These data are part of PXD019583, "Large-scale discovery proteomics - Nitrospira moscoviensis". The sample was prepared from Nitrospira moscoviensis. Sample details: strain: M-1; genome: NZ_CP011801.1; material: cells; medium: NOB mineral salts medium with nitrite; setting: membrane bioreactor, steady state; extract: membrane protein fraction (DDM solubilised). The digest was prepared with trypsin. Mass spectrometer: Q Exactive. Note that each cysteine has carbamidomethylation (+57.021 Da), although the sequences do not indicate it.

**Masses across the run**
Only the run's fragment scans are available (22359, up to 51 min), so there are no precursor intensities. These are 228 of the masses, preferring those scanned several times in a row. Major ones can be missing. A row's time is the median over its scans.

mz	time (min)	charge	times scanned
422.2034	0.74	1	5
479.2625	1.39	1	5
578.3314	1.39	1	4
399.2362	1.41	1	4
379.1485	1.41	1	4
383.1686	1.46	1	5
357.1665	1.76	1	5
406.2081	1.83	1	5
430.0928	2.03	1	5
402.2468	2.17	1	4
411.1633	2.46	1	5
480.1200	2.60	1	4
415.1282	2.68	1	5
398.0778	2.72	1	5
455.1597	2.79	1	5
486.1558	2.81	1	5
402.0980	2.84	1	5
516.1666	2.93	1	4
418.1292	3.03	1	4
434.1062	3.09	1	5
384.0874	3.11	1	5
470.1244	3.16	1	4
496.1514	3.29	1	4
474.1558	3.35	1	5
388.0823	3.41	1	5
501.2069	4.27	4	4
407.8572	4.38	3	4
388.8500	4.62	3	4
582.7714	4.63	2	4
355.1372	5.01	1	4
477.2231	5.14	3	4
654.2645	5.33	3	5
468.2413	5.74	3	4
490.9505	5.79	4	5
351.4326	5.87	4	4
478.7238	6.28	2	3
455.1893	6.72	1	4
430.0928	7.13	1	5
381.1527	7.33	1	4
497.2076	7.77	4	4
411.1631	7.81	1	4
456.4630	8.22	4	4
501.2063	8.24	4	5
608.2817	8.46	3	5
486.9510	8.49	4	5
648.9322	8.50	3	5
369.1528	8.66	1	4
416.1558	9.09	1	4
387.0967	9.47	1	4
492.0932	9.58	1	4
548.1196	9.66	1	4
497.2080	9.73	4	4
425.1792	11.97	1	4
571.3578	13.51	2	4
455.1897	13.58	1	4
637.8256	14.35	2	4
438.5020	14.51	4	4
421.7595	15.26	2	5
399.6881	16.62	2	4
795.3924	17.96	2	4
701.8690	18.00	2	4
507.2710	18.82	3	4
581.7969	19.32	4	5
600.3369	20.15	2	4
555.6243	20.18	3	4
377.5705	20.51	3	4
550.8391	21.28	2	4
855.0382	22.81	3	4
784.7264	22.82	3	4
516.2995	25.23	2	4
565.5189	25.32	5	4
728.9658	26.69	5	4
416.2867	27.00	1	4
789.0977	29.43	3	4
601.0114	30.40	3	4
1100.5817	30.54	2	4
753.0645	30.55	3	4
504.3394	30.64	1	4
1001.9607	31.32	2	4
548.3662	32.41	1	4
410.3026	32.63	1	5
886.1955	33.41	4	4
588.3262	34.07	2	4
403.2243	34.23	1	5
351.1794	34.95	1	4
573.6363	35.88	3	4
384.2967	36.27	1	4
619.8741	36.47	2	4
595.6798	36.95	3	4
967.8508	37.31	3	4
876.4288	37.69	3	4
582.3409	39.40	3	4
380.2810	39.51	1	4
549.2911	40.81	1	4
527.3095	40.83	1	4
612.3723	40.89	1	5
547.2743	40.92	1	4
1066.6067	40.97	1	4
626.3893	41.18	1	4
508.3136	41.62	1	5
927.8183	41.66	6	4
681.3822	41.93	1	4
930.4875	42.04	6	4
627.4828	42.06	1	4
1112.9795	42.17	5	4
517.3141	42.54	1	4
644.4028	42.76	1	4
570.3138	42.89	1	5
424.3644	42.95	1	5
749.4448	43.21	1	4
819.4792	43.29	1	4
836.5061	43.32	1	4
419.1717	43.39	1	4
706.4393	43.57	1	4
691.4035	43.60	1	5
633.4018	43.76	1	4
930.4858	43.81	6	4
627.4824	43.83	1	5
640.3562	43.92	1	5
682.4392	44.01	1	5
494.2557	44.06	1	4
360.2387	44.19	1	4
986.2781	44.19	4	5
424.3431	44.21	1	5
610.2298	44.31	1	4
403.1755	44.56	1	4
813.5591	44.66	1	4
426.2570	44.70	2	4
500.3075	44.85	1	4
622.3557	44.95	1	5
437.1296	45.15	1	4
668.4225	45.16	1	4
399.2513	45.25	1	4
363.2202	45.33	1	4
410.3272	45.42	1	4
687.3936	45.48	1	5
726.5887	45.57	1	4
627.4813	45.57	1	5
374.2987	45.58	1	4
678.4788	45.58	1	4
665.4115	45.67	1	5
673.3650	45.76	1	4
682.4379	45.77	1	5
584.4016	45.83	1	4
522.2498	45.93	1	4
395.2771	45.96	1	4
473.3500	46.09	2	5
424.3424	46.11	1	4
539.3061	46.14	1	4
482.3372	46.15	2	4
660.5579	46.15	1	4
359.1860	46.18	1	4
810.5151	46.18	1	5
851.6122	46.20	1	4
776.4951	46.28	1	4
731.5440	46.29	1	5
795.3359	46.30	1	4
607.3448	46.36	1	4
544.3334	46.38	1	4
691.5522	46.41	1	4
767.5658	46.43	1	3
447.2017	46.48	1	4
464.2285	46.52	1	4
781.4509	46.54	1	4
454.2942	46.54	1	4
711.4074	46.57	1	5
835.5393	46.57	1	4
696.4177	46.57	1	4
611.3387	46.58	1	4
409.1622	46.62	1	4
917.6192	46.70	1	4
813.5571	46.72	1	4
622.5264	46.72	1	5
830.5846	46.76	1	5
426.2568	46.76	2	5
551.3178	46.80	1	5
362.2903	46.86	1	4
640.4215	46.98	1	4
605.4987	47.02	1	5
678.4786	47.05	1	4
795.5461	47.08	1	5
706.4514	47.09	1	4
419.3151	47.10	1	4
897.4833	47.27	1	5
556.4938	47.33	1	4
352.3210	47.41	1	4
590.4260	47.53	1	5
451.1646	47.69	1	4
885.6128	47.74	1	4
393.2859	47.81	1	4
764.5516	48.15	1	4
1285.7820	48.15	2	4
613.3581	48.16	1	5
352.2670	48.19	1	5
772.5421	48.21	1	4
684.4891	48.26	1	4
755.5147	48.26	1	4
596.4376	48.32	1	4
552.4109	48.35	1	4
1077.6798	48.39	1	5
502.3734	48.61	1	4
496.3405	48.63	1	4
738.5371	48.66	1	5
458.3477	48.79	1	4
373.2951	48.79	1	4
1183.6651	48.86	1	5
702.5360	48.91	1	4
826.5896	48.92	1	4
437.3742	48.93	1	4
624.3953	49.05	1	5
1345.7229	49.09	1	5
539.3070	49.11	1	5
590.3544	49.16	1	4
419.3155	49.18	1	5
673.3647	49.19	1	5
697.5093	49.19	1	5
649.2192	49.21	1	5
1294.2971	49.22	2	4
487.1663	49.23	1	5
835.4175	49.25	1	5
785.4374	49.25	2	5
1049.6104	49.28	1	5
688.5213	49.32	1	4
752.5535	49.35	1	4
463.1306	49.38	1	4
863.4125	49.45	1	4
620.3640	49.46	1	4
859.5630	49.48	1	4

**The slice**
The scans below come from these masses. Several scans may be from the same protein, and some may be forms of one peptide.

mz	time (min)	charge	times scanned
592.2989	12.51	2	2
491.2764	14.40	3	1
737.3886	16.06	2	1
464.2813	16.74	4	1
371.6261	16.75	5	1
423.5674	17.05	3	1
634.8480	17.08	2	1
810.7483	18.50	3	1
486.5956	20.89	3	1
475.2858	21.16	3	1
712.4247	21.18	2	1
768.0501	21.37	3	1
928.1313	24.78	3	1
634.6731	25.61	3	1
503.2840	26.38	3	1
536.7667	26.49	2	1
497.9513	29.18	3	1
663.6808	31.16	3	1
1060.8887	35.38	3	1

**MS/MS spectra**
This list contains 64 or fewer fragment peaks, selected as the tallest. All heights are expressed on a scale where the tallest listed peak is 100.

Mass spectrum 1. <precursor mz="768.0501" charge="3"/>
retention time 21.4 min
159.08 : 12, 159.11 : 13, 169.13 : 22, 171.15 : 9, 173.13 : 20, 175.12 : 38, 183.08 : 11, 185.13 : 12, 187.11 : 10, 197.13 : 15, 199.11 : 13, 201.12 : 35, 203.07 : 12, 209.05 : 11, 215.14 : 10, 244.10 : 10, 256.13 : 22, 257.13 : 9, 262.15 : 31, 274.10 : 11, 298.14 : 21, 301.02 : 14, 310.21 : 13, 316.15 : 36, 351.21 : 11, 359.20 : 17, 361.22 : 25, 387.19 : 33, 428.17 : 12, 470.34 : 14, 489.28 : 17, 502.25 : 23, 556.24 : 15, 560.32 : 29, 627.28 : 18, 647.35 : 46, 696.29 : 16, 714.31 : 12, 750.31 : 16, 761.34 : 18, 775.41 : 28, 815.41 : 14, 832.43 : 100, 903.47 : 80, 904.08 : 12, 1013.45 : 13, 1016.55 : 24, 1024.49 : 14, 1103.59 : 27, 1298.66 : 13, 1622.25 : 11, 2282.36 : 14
Possible peptides: {"ISDAPSGGEQASVSLAGQSAQVSR": 0.99}
What each peak is: y8 (832.43); y9 (903.47); y6 (647.35); y1 (175.12); b3 (316.15); b2 (201.12); b4 (387.19); y2 (262.15); y5 (560.32); y7 (775.41); y11 (1103.59); y3 (361.22); y10 (1016.55); internal-APS (256.13); b3-H2O (298.14); a2 (173.13); a4 (359.20); y4 (489.28); y8-NH3 (815.41); b11 (1013.45); internal-SV-CO (159.11); internal-AS (159.08); internal-SD (203.07); internal-LA (185.13); internal-SDA (274.10); internal-SV (187.11); internal-GGE (244.10); internal-AGQ (257.13)

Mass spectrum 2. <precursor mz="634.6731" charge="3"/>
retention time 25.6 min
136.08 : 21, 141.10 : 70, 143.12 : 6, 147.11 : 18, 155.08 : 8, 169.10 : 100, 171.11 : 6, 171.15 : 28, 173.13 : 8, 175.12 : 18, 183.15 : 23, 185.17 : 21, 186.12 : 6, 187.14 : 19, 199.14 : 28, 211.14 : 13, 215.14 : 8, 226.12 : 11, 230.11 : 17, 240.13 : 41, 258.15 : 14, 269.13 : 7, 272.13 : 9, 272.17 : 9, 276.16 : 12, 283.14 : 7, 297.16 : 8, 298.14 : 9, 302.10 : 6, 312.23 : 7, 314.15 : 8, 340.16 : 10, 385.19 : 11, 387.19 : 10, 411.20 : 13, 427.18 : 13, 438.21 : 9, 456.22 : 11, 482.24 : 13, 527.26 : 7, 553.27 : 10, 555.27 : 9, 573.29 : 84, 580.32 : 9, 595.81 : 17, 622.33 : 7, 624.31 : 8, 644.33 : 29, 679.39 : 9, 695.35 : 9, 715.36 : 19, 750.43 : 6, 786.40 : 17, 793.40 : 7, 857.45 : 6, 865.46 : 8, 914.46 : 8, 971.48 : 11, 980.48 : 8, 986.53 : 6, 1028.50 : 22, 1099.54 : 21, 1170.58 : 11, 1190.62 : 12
Possible peptides: {"VVLVN(deam)GEPLDDKAFTQR": 0.90}
What each peak is: b2 (199.14); a2 (171.15); y1 (175.12); y10^2 (595.81); y8-NH3^2 (482.24); y10 (1190.62); y7 (865.46); y8 (980.48); b3 (312.23); y5 (622.33); y6 (750.43)

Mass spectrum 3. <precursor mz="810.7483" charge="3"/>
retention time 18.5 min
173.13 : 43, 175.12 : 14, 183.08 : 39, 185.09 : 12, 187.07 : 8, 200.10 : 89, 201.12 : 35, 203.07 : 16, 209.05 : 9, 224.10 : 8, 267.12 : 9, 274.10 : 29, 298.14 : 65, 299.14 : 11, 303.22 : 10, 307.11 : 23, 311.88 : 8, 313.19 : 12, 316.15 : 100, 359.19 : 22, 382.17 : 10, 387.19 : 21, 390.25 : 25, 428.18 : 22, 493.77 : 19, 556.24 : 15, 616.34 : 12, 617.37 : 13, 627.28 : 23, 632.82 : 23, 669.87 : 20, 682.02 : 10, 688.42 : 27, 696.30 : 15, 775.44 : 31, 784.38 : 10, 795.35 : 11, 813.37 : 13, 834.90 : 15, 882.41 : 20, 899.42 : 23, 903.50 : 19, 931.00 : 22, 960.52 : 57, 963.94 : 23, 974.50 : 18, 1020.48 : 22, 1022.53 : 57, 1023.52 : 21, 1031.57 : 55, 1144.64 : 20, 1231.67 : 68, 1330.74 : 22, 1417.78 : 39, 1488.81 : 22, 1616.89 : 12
Against scan 1, this peptide measures about 128.09 Da heavier. Shared peaks include that scan's b2, b3 and b4. Shifted by that mass: scan 1's y1 to 303.22 (y2 here), y2 to 390.25 (y3 here), y4 to 617.37 (y5 here), y5 to 688.42 (y6 here), y6 to 775.44 (y7 here).
Possible peptides: {"ISDAPSGGEQASVSLAGQSAQVSRK": 0.99}
What each peak is: b3 (316.15); internal-QA (200.10); y12 (1231.67); b3-H2O (298.14); y9 (960.52); y21^2 (1022.53); y10 (1031.57); a2 (173.13); y14 (1417.78); b2 (201.12); y7 (775.44); internal-SDA (274.10); y6 (688.42); y3 (390.25); internal-PSGGE (428.18); a4 (359.19); y13 (1330.74); y15 (1488.81); b4 (387.19); y11 (1144.64); y8 (903.50); internal-SD (203.07); internal-PSGGEQ (556.24); y5 (617.37); y12^2 (616.34); internal-PS (185.09); y16 (1616.89); y2 (303.22); internal-DA (187.07)

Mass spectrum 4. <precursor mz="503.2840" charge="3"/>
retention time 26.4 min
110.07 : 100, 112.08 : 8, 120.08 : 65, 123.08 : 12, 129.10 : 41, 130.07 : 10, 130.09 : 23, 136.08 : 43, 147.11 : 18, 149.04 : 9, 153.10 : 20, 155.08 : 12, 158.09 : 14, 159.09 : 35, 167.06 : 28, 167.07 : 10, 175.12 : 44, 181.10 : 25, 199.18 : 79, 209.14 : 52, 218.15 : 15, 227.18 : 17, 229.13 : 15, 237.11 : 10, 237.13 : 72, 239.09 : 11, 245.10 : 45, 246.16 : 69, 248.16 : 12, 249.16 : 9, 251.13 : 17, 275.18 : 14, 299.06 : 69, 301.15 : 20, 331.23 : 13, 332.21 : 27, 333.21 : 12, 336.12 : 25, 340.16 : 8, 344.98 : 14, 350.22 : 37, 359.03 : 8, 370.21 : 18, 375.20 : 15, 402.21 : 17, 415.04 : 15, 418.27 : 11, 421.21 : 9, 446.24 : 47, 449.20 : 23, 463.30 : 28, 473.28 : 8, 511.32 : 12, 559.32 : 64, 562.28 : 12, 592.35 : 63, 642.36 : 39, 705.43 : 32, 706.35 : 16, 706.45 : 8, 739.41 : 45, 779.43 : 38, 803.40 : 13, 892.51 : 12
Possible peptides: {"HVILELPM(ox)IAEAR": 0.99}
What each peak is: H immonium (110.07); internal-IL-CO (199.18); b2 (237.13); y2 (246.16); y5 (559.32); b5 (592.35); a2 (209.14); y4 (446.24); internal-PM(ox) (245.10); y7-CH4SO (739.41); y1 (175.12); y6-CH4SO (642.36); b3 (350.22); b6 (705.43); b4 (463.30); b3-H2O (332.21); y7-CH4SO^2 (370.21); internal-IL (227.18); y7^2 (402.21); y6 (706.35); y2-NH3 (229.13); y3 (375.20); y1-NH3 (158.09)

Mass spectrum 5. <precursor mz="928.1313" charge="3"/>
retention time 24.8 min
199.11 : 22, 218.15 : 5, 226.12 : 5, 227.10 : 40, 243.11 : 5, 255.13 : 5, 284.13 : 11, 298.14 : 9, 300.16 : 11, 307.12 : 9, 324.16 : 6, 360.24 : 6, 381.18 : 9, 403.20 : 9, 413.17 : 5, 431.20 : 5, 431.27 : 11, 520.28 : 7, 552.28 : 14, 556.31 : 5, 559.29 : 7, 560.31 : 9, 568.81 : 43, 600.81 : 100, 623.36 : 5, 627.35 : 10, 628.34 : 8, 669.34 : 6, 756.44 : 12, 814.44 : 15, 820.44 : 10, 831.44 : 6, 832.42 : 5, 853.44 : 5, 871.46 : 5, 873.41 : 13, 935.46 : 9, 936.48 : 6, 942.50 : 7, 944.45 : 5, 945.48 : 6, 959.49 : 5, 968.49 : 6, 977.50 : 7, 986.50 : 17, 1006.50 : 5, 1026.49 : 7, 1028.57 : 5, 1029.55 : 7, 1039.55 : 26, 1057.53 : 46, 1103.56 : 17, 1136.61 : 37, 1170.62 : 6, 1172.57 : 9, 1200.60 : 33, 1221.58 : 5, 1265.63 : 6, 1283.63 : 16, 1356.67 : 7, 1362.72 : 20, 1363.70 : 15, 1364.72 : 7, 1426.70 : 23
Possible peptides: unassigned

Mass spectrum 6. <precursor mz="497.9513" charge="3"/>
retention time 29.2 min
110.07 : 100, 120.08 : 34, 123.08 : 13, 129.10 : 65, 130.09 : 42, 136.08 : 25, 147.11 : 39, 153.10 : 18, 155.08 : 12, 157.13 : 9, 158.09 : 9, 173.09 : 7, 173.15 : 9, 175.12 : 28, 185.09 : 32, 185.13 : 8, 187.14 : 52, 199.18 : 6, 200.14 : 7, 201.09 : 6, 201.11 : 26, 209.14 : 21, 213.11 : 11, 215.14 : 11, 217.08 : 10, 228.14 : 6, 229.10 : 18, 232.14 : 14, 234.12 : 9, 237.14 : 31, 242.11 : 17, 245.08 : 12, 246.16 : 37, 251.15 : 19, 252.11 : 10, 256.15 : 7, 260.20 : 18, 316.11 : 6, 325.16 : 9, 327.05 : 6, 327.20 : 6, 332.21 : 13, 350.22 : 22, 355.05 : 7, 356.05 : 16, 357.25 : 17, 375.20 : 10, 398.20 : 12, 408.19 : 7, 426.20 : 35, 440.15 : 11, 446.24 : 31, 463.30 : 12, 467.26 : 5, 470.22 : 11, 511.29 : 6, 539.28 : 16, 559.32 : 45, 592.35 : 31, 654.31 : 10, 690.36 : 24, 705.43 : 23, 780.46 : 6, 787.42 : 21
Compared with scan 4, the neutral mass is about 16.00 Da lighter. The peaks in common include that scan's b4, b5, b6, y1, y2, y3, y4 and y5. Shifted by that mass: that scan's y6 to 690.36.
Possible peptides: {"HVILELPMIAEAR": 0.99}
What each peak is: H immonium (110.07); y5 (559.32); y2 (246.16); b2 (237.14); b5 (592.35); y4 (446.24); y1 (175.12); y6 (690.36); b6 (705.43); b3 (350.22); y7 (787.42); a2 (209.14); b3-H2O (332.21); b4 (463.30); y3 (375.20); y1-NH3 (158.09)

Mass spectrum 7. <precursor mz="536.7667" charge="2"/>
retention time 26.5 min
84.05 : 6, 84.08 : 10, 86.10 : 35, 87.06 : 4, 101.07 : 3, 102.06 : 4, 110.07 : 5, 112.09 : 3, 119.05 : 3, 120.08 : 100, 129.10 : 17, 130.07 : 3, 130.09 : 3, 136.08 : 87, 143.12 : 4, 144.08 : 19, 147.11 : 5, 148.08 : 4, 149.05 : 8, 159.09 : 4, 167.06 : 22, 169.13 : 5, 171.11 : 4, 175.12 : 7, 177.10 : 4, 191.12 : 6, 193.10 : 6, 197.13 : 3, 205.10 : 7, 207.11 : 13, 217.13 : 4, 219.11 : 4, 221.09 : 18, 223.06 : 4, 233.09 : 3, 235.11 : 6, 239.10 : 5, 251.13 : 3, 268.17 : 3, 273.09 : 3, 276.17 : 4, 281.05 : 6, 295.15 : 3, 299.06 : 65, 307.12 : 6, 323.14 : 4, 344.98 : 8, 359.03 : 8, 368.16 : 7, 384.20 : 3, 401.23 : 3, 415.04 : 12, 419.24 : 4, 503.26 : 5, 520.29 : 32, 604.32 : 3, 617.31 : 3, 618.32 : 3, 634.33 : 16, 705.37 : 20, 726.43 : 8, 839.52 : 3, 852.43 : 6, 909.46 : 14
Possible peptides: {"YGFANPFRT": 0.99}
What each peak is: F immonium (120.08); Y immonium (136.08); y4 (520.29); y6 (705.37); b2 (221.09); y5 (634.33); y8 (909.46); internal-GF (205.10); b3 (368.16); internal-FA-CO (191.12); a2 (193.10); y7 (852.43); y4-NH3 (503.26); N immonium (87.06); internal-FA (219.11); y1-H2O (102.06); internal-GF-CO (177.10); y2 (276.17); R-NH3 immonium (112.09); y5-NH3 (617.31); internal-PFR (401.23)

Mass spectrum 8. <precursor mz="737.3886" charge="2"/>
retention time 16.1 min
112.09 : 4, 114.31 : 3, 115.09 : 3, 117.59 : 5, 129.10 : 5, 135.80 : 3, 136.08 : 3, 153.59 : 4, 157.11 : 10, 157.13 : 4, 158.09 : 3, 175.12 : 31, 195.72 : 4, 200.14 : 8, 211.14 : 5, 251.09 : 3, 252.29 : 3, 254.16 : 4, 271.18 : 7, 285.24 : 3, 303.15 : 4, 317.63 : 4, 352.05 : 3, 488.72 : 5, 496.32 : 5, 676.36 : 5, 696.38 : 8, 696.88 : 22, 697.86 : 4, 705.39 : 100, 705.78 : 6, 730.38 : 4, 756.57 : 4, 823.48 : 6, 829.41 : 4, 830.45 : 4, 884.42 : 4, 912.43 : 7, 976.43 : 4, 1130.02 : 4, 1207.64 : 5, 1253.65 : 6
Possible peptides: {"RPGFEGGQM(ox)PLIR": 0.90}
What each peak is: prec-CH4SO^2 (705.39); y1 (175.12); y1-H2O (157.11); b9-CH4SO (912.43); y2-NH3 (271.18); y8-CH4SO (823.48); b9^2 (488.72); b2 (254.16); b8 (829.41); R-NH3 immonium (112.09); b9 (976.43); y7 (830.45); y1-NH3 (158.09)

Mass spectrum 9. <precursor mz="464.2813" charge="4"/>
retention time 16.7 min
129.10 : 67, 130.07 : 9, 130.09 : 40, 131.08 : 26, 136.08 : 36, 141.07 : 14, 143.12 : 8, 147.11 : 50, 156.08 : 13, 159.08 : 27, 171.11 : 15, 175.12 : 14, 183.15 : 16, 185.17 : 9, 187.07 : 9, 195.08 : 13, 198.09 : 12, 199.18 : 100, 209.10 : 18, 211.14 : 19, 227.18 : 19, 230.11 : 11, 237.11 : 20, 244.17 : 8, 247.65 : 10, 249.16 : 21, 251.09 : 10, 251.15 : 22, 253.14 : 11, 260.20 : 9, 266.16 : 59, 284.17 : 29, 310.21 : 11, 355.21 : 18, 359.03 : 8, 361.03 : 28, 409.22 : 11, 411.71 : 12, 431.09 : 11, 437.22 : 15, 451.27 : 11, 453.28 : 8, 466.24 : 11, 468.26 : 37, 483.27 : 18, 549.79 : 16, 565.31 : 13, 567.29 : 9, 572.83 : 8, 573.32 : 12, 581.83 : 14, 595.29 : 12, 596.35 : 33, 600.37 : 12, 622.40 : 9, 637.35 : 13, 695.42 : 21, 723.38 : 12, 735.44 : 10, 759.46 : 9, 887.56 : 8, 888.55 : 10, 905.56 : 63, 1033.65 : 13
Possible peptides: {"ILGTGELHKPLVIQAHK": 0.99}
What each peak is: a2 (199.18); y1-H2O (129.10); y8 (905.56); y2-H2O (266.16); y1 (147.11); y1-NH3 (130.09); y5 (596.35); y2 (284.17); y6 (695.42); b2 (227.18); y4 (483.27); y3 (355.21); internal-GELH (437.22); y9 (1033.65); internal-PLV (310.21); y4-NH3 (466.24); y13^2 (735.44); internal-PLVIQA (622.40); y8^2 (453.28)

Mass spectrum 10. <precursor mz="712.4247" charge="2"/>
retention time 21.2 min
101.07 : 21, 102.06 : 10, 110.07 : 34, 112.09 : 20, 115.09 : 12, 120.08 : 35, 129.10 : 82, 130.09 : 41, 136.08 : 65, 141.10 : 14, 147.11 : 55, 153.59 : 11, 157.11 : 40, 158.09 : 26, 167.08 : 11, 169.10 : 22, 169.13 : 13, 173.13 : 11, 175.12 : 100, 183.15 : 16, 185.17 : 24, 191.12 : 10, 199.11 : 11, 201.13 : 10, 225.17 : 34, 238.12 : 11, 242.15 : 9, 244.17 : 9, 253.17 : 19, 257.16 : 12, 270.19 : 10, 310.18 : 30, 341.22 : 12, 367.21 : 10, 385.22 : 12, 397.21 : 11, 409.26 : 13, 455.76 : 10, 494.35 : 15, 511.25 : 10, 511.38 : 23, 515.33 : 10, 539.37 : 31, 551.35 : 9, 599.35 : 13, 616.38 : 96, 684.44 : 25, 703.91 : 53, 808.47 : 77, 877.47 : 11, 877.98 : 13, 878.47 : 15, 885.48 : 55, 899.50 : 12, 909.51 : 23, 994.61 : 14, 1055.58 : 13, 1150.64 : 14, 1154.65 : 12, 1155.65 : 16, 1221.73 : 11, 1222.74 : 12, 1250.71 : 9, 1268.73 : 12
Possible peptides: {"RIVGLPGDTIQVR": 0.99}
What each peak is: y1 (175.12); y5 (616.38); b8 (808.47); y8 (885.48); prec-NH3^2 (703.91); y1-H2O (157.11); b5 (539.37); y1-NH3 (158.09); b9 (909.51); a5 (511.38); Q immonium (101.07); R-NH3 immonium (112.09); b2-NH3 (253.17); y11+i (1155.65); y5-NH3 (599.35); b4-NH3 (409.26); y10 (1055.58); y3-NH3 (385.22); y2-NH3 (257.16); y11 (1154.65); internal-IQV (341.22); y4 (515.33); b2 (270.19); y12-NH3 (1250.71)

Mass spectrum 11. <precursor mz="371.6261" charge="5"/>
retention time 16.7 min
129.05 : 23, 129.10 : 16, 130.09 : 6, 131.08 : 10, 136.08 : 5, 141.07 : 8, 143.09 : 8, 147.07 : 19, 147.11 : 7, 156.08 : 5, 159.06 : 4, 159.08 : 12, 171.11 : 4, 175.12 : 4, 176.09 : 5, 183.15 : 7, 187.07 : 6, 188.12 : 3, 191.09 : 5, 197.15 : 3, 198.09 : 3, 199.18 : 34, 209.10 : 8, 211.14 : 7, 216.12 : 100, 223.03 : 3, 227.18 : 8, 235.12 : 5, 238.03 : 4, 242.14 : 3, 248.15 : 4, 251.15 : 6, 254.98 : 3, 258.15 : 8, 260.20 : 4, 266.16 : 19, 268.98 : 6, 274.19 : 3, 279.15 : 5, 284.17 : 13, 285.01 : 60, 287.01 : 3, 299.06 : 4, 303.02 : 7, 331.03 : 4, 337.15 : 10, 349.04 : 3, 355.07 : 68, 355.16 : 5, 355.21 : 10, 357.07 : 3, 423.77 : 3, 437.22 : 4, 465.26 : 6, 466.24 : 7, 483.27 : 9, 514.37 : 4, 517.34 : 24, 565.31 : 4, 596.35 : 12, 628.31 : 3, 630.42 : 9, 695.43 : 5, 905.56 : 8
The same neutral mass as scan 9, at another charge and at about the same time. Shared peaks include scan 9's b2, y1, y2, y3, y4, y5, y6 and y8.
Possible peptides: {"ILGTGELHKPLVIQAHK": 0.99}
What each peak is: a2 (199.18); y9^2 (517.34); y2-H2O (266.16); y1-H2O (129.10); y2 (284.17); y5 (596.35); y3 (355.21); y4 (483.27); b2 (227.18); y8 (905.56); y4-NH3 (466.24); y1 (147.11); y1-NH3 (130.09); y4-H2O (465.26); y6 (695.43); internal-GELH (437.22); y4^2 (242.14)

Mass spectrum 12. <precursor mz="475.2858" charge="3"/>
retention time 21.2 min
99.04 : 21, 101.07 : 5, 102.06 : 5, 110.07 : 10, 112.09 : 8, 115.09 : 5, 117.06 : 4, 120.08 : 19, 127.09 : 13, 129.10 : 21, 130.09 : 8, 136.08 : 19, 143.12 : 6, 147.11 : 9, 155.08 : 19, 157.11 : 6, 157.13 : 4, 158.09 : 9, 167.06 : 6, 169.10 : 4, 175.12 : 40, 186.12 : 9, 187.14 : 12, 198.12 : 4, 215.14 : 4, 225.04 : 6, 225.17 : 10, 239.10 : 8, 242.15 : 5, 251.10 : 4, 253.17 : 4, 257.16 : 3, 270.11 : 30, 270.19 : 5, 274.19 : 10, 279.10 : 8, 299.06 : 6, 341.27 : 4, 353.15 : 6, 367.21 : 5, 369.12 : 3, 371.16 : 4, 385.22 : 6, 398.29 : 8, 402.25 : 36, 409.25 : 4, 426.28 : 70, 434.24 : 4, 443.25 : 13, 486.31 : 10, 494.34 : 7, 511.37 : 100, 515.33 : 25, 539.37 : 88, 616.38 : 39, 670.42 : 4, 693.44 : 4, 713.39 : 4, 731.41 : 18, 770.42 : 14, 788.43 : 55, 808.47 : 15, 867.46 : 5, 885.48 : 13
The same neutral mass as scan 10, in a different charge state and at about the same time. Recurring here: that scan's b2, b5, b8, y1, y4, y5 and y8.
Possible peptides: {"RIVGLPGDTIQVR": 0.99}
What each peak is: a5 (511.37); b5 (539.37); b4 (426.28); y7 (788.43); y1 (175.12); y5 (616.38); y3 (402.25); internal-PGD (270.11); y4 (515.33); internal-PG (155.08); y6 (731.41); b8 (808.47); y7-H2O (770.42); y8^2 (443.25); y8 (885.48); b2-NH3^2 (127.09); internal-TI-CO (187.14); y2 (274.19); y1-NH3 (158.09); R-NH3 immonium (112.09); a4 (398.29); y1-H2O (157.11); y3-NH3 (385.22); Q immonium (101.07); internal-IQ (242.15); y8-H2O (867.46); b2 (270.19); internal-PGDT (371.16); y6-H2O (713.39); b2-NH3 (253.17); y8-H2O^2 (434.24); b4-NH3 (409.25); b7 (693.44); internal-TI (215.14); a3 (341.27); y2-NH3 (257.16)

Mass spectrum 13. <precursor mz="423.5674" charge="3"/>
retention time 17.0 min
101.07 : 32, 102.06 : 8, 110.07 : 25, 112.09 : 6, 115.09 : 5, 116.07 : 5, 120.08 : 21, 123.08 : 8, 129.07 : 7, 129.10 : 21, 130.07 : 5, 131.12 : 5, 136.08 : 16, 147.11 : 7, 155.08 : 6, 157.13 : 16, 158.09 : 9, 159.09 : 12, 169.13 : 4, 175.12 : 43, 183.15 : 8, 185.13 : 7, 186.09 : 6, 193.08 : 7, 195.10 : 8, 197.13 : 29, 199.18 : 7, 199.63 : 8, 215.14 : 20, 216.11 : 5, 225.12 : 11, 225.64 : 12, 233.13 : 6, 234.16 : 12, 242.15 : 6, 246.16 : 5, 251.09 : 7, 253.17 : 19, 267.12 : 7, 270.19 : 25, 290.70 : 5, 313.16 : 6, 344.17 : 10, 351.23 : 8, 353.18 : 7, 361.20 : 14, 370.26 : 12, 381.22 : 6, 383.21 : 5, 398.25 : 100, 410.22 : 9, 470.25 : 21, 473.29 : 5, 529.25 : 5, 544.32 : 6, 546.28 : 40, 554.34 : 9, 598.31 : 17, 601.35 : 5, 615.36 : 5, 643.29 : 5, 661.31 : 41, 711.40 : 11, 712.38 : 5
Possible peptides: {"LRQPLDGQWR": 0.99}
What each peak is: b3 (398.25); y1 (175.12); y5 (661.31); y4 (546.28); Q immonium (101.07); b2 (270.19); b2-NH3 (253.17); y2 (361.20); W immonium (159.09); a3 (370.26); y2-NH3 (344.17); y1-NH3 (158.09); b3^2 (199.63); R-NH3 immonium (112.09); internal-GQ (186.09); b3-NH3 (381.22); y5-H2O (643.29); y4-NH3 (529.25)

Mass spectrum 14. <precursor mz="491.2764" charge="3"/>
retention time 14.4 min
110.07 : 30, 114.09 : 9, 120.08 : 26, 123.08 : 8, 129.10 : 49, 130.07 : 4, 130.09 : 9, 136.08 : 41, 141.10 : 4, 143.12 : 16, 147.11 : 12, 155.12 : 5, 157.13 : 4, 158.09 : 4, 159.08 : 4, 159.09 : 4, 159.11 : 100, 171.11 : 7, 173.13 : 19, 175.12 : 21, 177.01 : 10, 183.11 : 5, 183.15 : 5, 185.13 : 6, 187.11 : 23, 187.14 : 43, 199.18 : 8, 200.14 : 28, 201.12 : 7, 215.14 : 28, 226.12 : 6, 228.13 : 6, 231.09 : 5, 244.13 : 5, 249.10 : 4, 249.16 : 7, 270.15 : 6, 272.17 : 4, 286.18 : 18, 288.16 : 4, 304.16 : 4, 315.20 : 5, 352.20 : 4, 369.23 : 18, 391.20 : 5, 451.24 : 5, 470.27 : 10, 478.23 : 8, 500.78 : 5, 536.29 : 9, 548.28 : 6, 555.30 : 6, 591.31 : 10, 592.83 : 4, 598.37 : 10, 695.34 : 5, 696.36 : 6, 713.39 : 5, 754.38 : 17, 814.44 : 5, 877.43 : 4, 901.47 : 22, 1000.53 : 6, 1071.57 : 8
Possible peptides: {"SVTLAVSTDKTPPR": 0.99}
What each peak is: a2 (159.11); b2 (187.11); y8 (901.47); y1 (175.12); y3 (369.23); internal-TLA (286.18); y5 (598.37); y4 (470.27); y10^2 (536.29); y10 (1071.57); b3-H2O (270.15); y9 (1000.53); y8^2 (451.24); y9^2 (500.78); y6 (713.39); y7 (814.44); y2 (272.17); b3 (288.16); y3-NH3 (352.20); y1-NH3 (158.09); y11^2 (592.83)

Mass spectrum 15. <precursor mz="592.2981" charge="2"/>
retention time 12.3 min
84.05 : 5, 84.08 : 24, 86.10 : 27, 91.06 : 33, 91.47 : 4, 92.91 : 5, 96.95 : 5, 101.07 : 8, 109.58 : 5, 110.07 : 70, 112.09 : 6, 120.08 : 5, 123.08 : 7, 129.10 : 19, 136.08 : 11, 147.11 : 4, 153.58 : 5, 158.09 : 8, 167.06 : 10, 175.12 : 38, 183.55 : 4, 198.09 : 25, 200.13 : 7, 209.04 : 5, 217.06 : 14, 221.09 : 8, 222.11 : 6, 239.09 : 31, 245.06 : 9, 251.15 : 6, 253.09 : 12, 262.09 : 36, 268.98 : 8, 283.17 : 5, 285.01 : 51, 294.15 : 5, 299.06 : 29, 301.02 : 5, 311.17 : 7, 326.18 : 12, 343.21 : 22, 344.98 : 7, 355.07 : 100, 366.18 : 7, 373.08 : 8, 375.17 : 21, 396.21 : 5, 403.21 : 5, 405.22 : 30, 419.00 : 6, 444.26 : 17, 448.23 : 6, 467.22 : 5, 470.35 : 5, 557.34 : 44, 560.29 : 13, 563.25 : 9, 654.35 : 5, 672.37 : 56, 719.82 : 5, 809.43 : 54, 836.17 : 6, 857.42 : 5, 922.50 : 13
Possible peptides: {"M(ox)NLHDLTPAR": 0.99}
What each peak is: H immonium (110.07); y6 (672.37); y7 (809.43); y5 (557.34); y1 (175.12); b2 (262.09); y7^2 (405.22); L/I immonium (86.10); b2-CH4SO (198.09); y3 (343.21); b3 (375.17); y4 (444.26); y3-NH3 (326.18); internal-HD (253.09); b2-NH3 (245.06); y1-NH3 (158.09); internal-LHD (366.18); b3-CH4SO (311.17); R-NH3 immonium (112.09); b4-CH4SO (448.23); internal-LH (251.15); y7-H2O^2 (396.21)

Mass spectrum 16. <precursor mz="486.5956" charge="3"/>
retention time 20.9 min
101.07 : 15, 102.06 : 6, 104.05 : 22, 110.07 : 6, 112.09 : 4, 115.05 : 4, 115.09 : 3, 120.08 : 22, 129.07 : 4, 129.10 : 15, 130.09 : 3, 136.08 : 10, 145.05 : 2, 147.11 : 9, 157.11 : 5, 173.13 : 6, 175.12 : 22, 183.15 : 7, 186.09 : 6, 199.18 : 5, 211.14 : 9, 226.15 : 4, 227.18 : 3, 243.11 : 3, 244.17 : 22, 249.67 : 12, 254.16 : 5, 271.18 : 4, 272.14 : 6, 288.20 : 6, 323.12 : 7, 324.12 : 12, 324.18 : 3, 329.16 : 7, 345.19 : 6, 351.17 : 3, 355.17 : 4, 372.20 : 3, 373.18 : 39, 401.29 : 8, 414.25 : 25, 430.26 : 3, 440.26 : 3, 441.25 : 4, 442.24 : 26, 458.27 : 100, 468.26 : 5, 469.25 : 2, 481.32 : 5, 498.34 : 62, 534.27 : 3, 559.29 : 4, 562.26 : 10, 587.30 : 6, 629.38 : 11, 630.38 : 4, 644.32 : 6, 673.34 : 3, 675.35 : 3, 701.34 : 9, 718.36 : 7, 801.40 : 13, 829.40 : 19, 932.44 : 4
Relative to scan 8, the neutral mass is about 16.00 Da lighter. Recurring here: scan 8's b2, b8 and y1.
Possible peptides: {"RPGFEGGQMPLIR": 0.99}
What each peak is: y4 (498.34); y1 (175.12); M immonium (104.05); F immonium (120.08); b8 (829.40); Q immonium (101.07); a8 (801.40); y4^2 (249.67); y5 (629.38); b7 (701.34); y3 (401.29); y2 (288.20); b5 (587.30); E immonium (102.06); b6 (644.32); y1-H2O (157.11); b2 (254.16); y4-NH3 (481.32); y2-NH3 (271.18); R-NH3 immonium (112.09); a7 (673.34); b7^2 (351.17); internal-GGQ (243.11)

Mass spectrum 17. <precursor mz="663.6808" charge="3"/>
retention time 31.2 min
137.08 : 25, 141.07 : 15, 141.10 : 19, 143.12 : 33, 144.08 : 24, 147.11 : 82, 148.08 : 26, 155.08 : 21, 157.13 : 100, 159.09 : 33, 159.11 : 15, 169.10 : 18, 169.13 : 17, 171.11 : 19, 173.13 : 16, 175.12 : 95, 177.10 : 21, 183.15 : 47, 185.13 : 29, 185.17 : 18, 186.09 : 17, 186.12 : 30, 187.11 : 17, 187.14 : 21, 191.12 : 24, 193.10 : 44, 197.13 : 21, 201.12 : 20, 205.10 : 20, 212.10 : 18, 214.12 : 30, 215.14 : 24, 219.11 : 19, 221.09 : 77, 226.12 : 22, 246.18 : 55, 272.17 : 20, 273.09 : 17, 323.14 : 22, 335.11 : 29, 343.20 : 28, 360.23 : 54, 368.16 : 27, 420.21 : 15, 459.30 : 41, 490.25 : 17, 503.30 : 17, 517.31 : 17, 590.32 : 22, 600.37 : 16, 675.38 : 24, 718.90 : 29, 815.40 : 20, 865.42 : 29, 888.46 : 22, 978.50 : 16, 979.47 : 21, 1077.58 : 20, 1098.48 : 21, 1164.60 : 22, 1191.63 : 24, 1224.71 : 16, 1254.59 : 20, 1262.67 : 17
Possible peptides: {"YGFANPFRTEYAIVNVK": 0.90}
What each peak is: y1 (147.11); b2 (221.09); y2 (246.18); y3 (360.23); a2 (193.10); y4 (459.30); y12^2 (718.90); y3-NH3 (343.20); b3 (368.16); y15^3 (590.32); b14^2 (815.40)

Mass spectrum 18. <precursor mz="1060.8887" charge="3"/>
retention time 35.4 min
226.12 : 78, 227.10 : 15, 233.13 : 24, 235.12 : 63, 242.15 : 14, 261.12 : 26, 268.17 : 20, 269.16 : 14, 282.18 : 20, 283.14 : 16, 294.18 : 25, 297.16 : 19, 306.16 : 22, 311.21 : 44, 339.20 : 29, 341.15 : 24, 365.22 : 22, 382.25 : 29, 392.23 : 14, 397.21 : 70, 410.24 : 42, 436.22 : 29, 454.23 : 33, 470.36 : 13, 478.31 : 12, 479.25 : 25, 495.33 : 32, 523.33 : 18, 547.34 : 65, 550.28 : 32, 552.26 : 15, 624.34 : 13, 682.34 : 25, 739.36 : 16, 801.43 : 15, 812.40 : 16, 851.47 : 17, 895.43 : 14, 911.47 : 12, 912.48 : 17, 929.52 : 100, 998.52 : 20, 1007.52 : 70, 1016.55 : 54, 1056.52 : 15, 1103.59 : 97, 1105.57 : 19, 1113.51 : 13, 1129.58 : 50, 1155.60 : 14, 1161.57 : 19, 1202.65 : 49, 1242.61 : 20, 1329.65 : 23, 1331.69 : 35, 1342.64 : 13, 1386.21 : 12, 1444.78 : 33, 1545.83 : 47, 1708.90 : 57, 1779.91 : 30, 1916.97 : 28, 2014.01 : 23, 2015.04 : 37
Possible peptides: {"ALGPALDVADPFPHAYTLEVSSPGLDRPFK": 0.99}
What each peak is: y8 (929.52); y10 (1103.59); internal-GPA (226.12); y18^2 (1007.52); internal-PALD (397.21); y4 (547.34); internal-PH (235.12); y15 (1708.90); y9 (1016.55); y20^2 (1129.58); y11 (1202.65); y14 (1545.83); a4 (311.21); b5 (410.24); y12 (1331.69); y13 (1444.78); a6 (495.33); y16 (1779.91); a5 (382.25); b4 (339.20); y17 (1916.97); y2 (294.18); y18 (2014.01); y24^2 (1329.65); internal-PHA (306.16); internal-PAL (282.18); internal-LGP (268.17); y18-H2O^2 (998.52); b6 (523.33); y8-NH3 (912.48); b3 (242.15); b5-H2O (392.23); y25^2 (1386.21)

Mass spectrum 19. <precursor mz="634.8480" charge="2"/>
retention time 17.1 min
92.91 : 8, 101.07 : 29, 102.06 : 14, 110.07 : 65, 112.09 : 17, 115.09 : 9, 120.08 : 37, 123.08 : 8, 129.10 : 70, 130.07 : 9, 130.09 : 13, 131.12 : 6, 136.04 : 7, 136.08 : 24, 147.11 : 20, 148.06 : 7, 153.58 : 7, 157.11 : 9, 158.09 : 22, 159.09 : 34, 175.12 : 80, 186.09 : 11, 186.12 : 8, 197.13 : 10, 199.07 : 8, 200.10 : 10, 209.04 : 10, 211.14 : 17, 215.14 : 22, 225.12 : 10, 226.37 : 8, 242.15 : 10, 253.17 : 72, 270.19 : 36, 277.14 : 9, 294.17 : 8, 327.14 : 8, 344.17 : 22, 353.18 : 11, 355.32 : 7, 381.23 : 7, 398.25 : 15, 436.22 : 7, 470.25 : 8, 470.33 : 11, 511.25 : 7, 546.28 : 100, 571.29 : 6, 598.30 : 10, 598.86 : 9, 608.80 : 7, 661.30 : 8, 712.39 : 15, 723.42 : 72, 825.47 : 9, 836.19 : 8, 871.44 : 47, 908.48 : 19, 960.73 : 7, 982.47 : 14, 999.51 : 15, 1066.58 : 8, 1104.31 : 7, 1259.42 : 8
Same neutral mass as scan 13, at another charge and at about the same time. The peaks in common include scan 13's b2, b3, y1, y4 and y5.
Possible peptides: {"LRQPLDGQWR": 0.99}
What each peak is: y4 (546.28); y1 (175.12); b6 (723.42); b2-NH3 (253.17); y7 (871.44); b2 (270.19); W immonium (159.09); Q immonium (101.07); y1-NH3 (158.09); y2-NH3 (344.17); internal-PL (211.14); R-NH3 immonium (112.09); y8 (999.51); b3 (398.25); y8-NH3 (982.47); internal-GQ (186.09); y1-H2O (157.11); y5 (661.30); b3-NH3 (381.23); y7^2 (436.22); internal-PLDGQ (511.25)

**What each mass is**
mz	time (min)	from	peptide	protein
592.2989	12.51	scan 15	M(ox)NLHDLTPAR	rplO
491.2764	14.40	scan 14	SVTLAVSTDKTPPR	yhbC
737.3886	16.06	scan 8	RPGFEGGQM(ox)PLIR	rplO
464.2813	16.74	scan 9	ILGTGELHKPLVIQAHK	rplO
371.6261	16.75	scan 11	ILGTGELHKPLVIQAHK	rplO
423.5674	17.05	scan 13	LRQPLDGQWR	yhbC
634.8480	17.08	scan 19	LRQPLDGQWR	yhbC
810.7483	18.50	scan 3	ISDAPSGGEQASVSLAGQSAQVSRK	lepB
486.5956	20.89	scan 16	RPGFEGGQMPLIR	rplO
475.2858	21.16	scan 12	RIVGLPGDTIQVR	lepB
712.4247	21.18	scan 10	RIVGLPGDTIQVR	lepB
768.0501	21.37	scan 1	ISDAPSGGEQASVSLAGQSAQVSR	lepB
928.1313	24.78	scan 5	unknown	-
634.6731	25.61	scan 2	VVLVN(deam)GEPLDDKAFTQR	lepB
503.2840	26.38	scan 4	HVILELPM(ox)IAEAR	yhbC
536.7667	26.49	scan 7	YGFANPFRT	rplO
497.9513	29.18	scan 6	HVILELPMIAEAR	yhbC
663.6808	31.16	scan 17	YGFANPFRTEYAIVNVK	rplO
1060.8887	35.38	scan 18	ALGPALDVADPFPHAYTLEVSSPGLDRPFK	yhbC

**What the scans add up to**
- Scans 1, 2, 3, 10 and 12: 4 peptides of Signal peptidase I (lepB, A0A0K2GFH6). These scans cover residues 13-37, 141-153 and 156-172 of its 253 residues.
- Scans 4, 6, 13, 14, 18 and 19: 4 peptides of Ribosome maturation factor RimP (yhbC, A0A0K2GJ05). These scans cover residues 65-94, 111-120 and 132-158 of its 163 residues.
- Scans 7, 8, 9, 11, 15, 16 and 17: 5 peptides of Large ribosomal subunit protein uL15 (rplO, A0A0K2G9M5). These scans cover residues 1-10, 47-59, 64-80 and 111-127 of its 149 residues.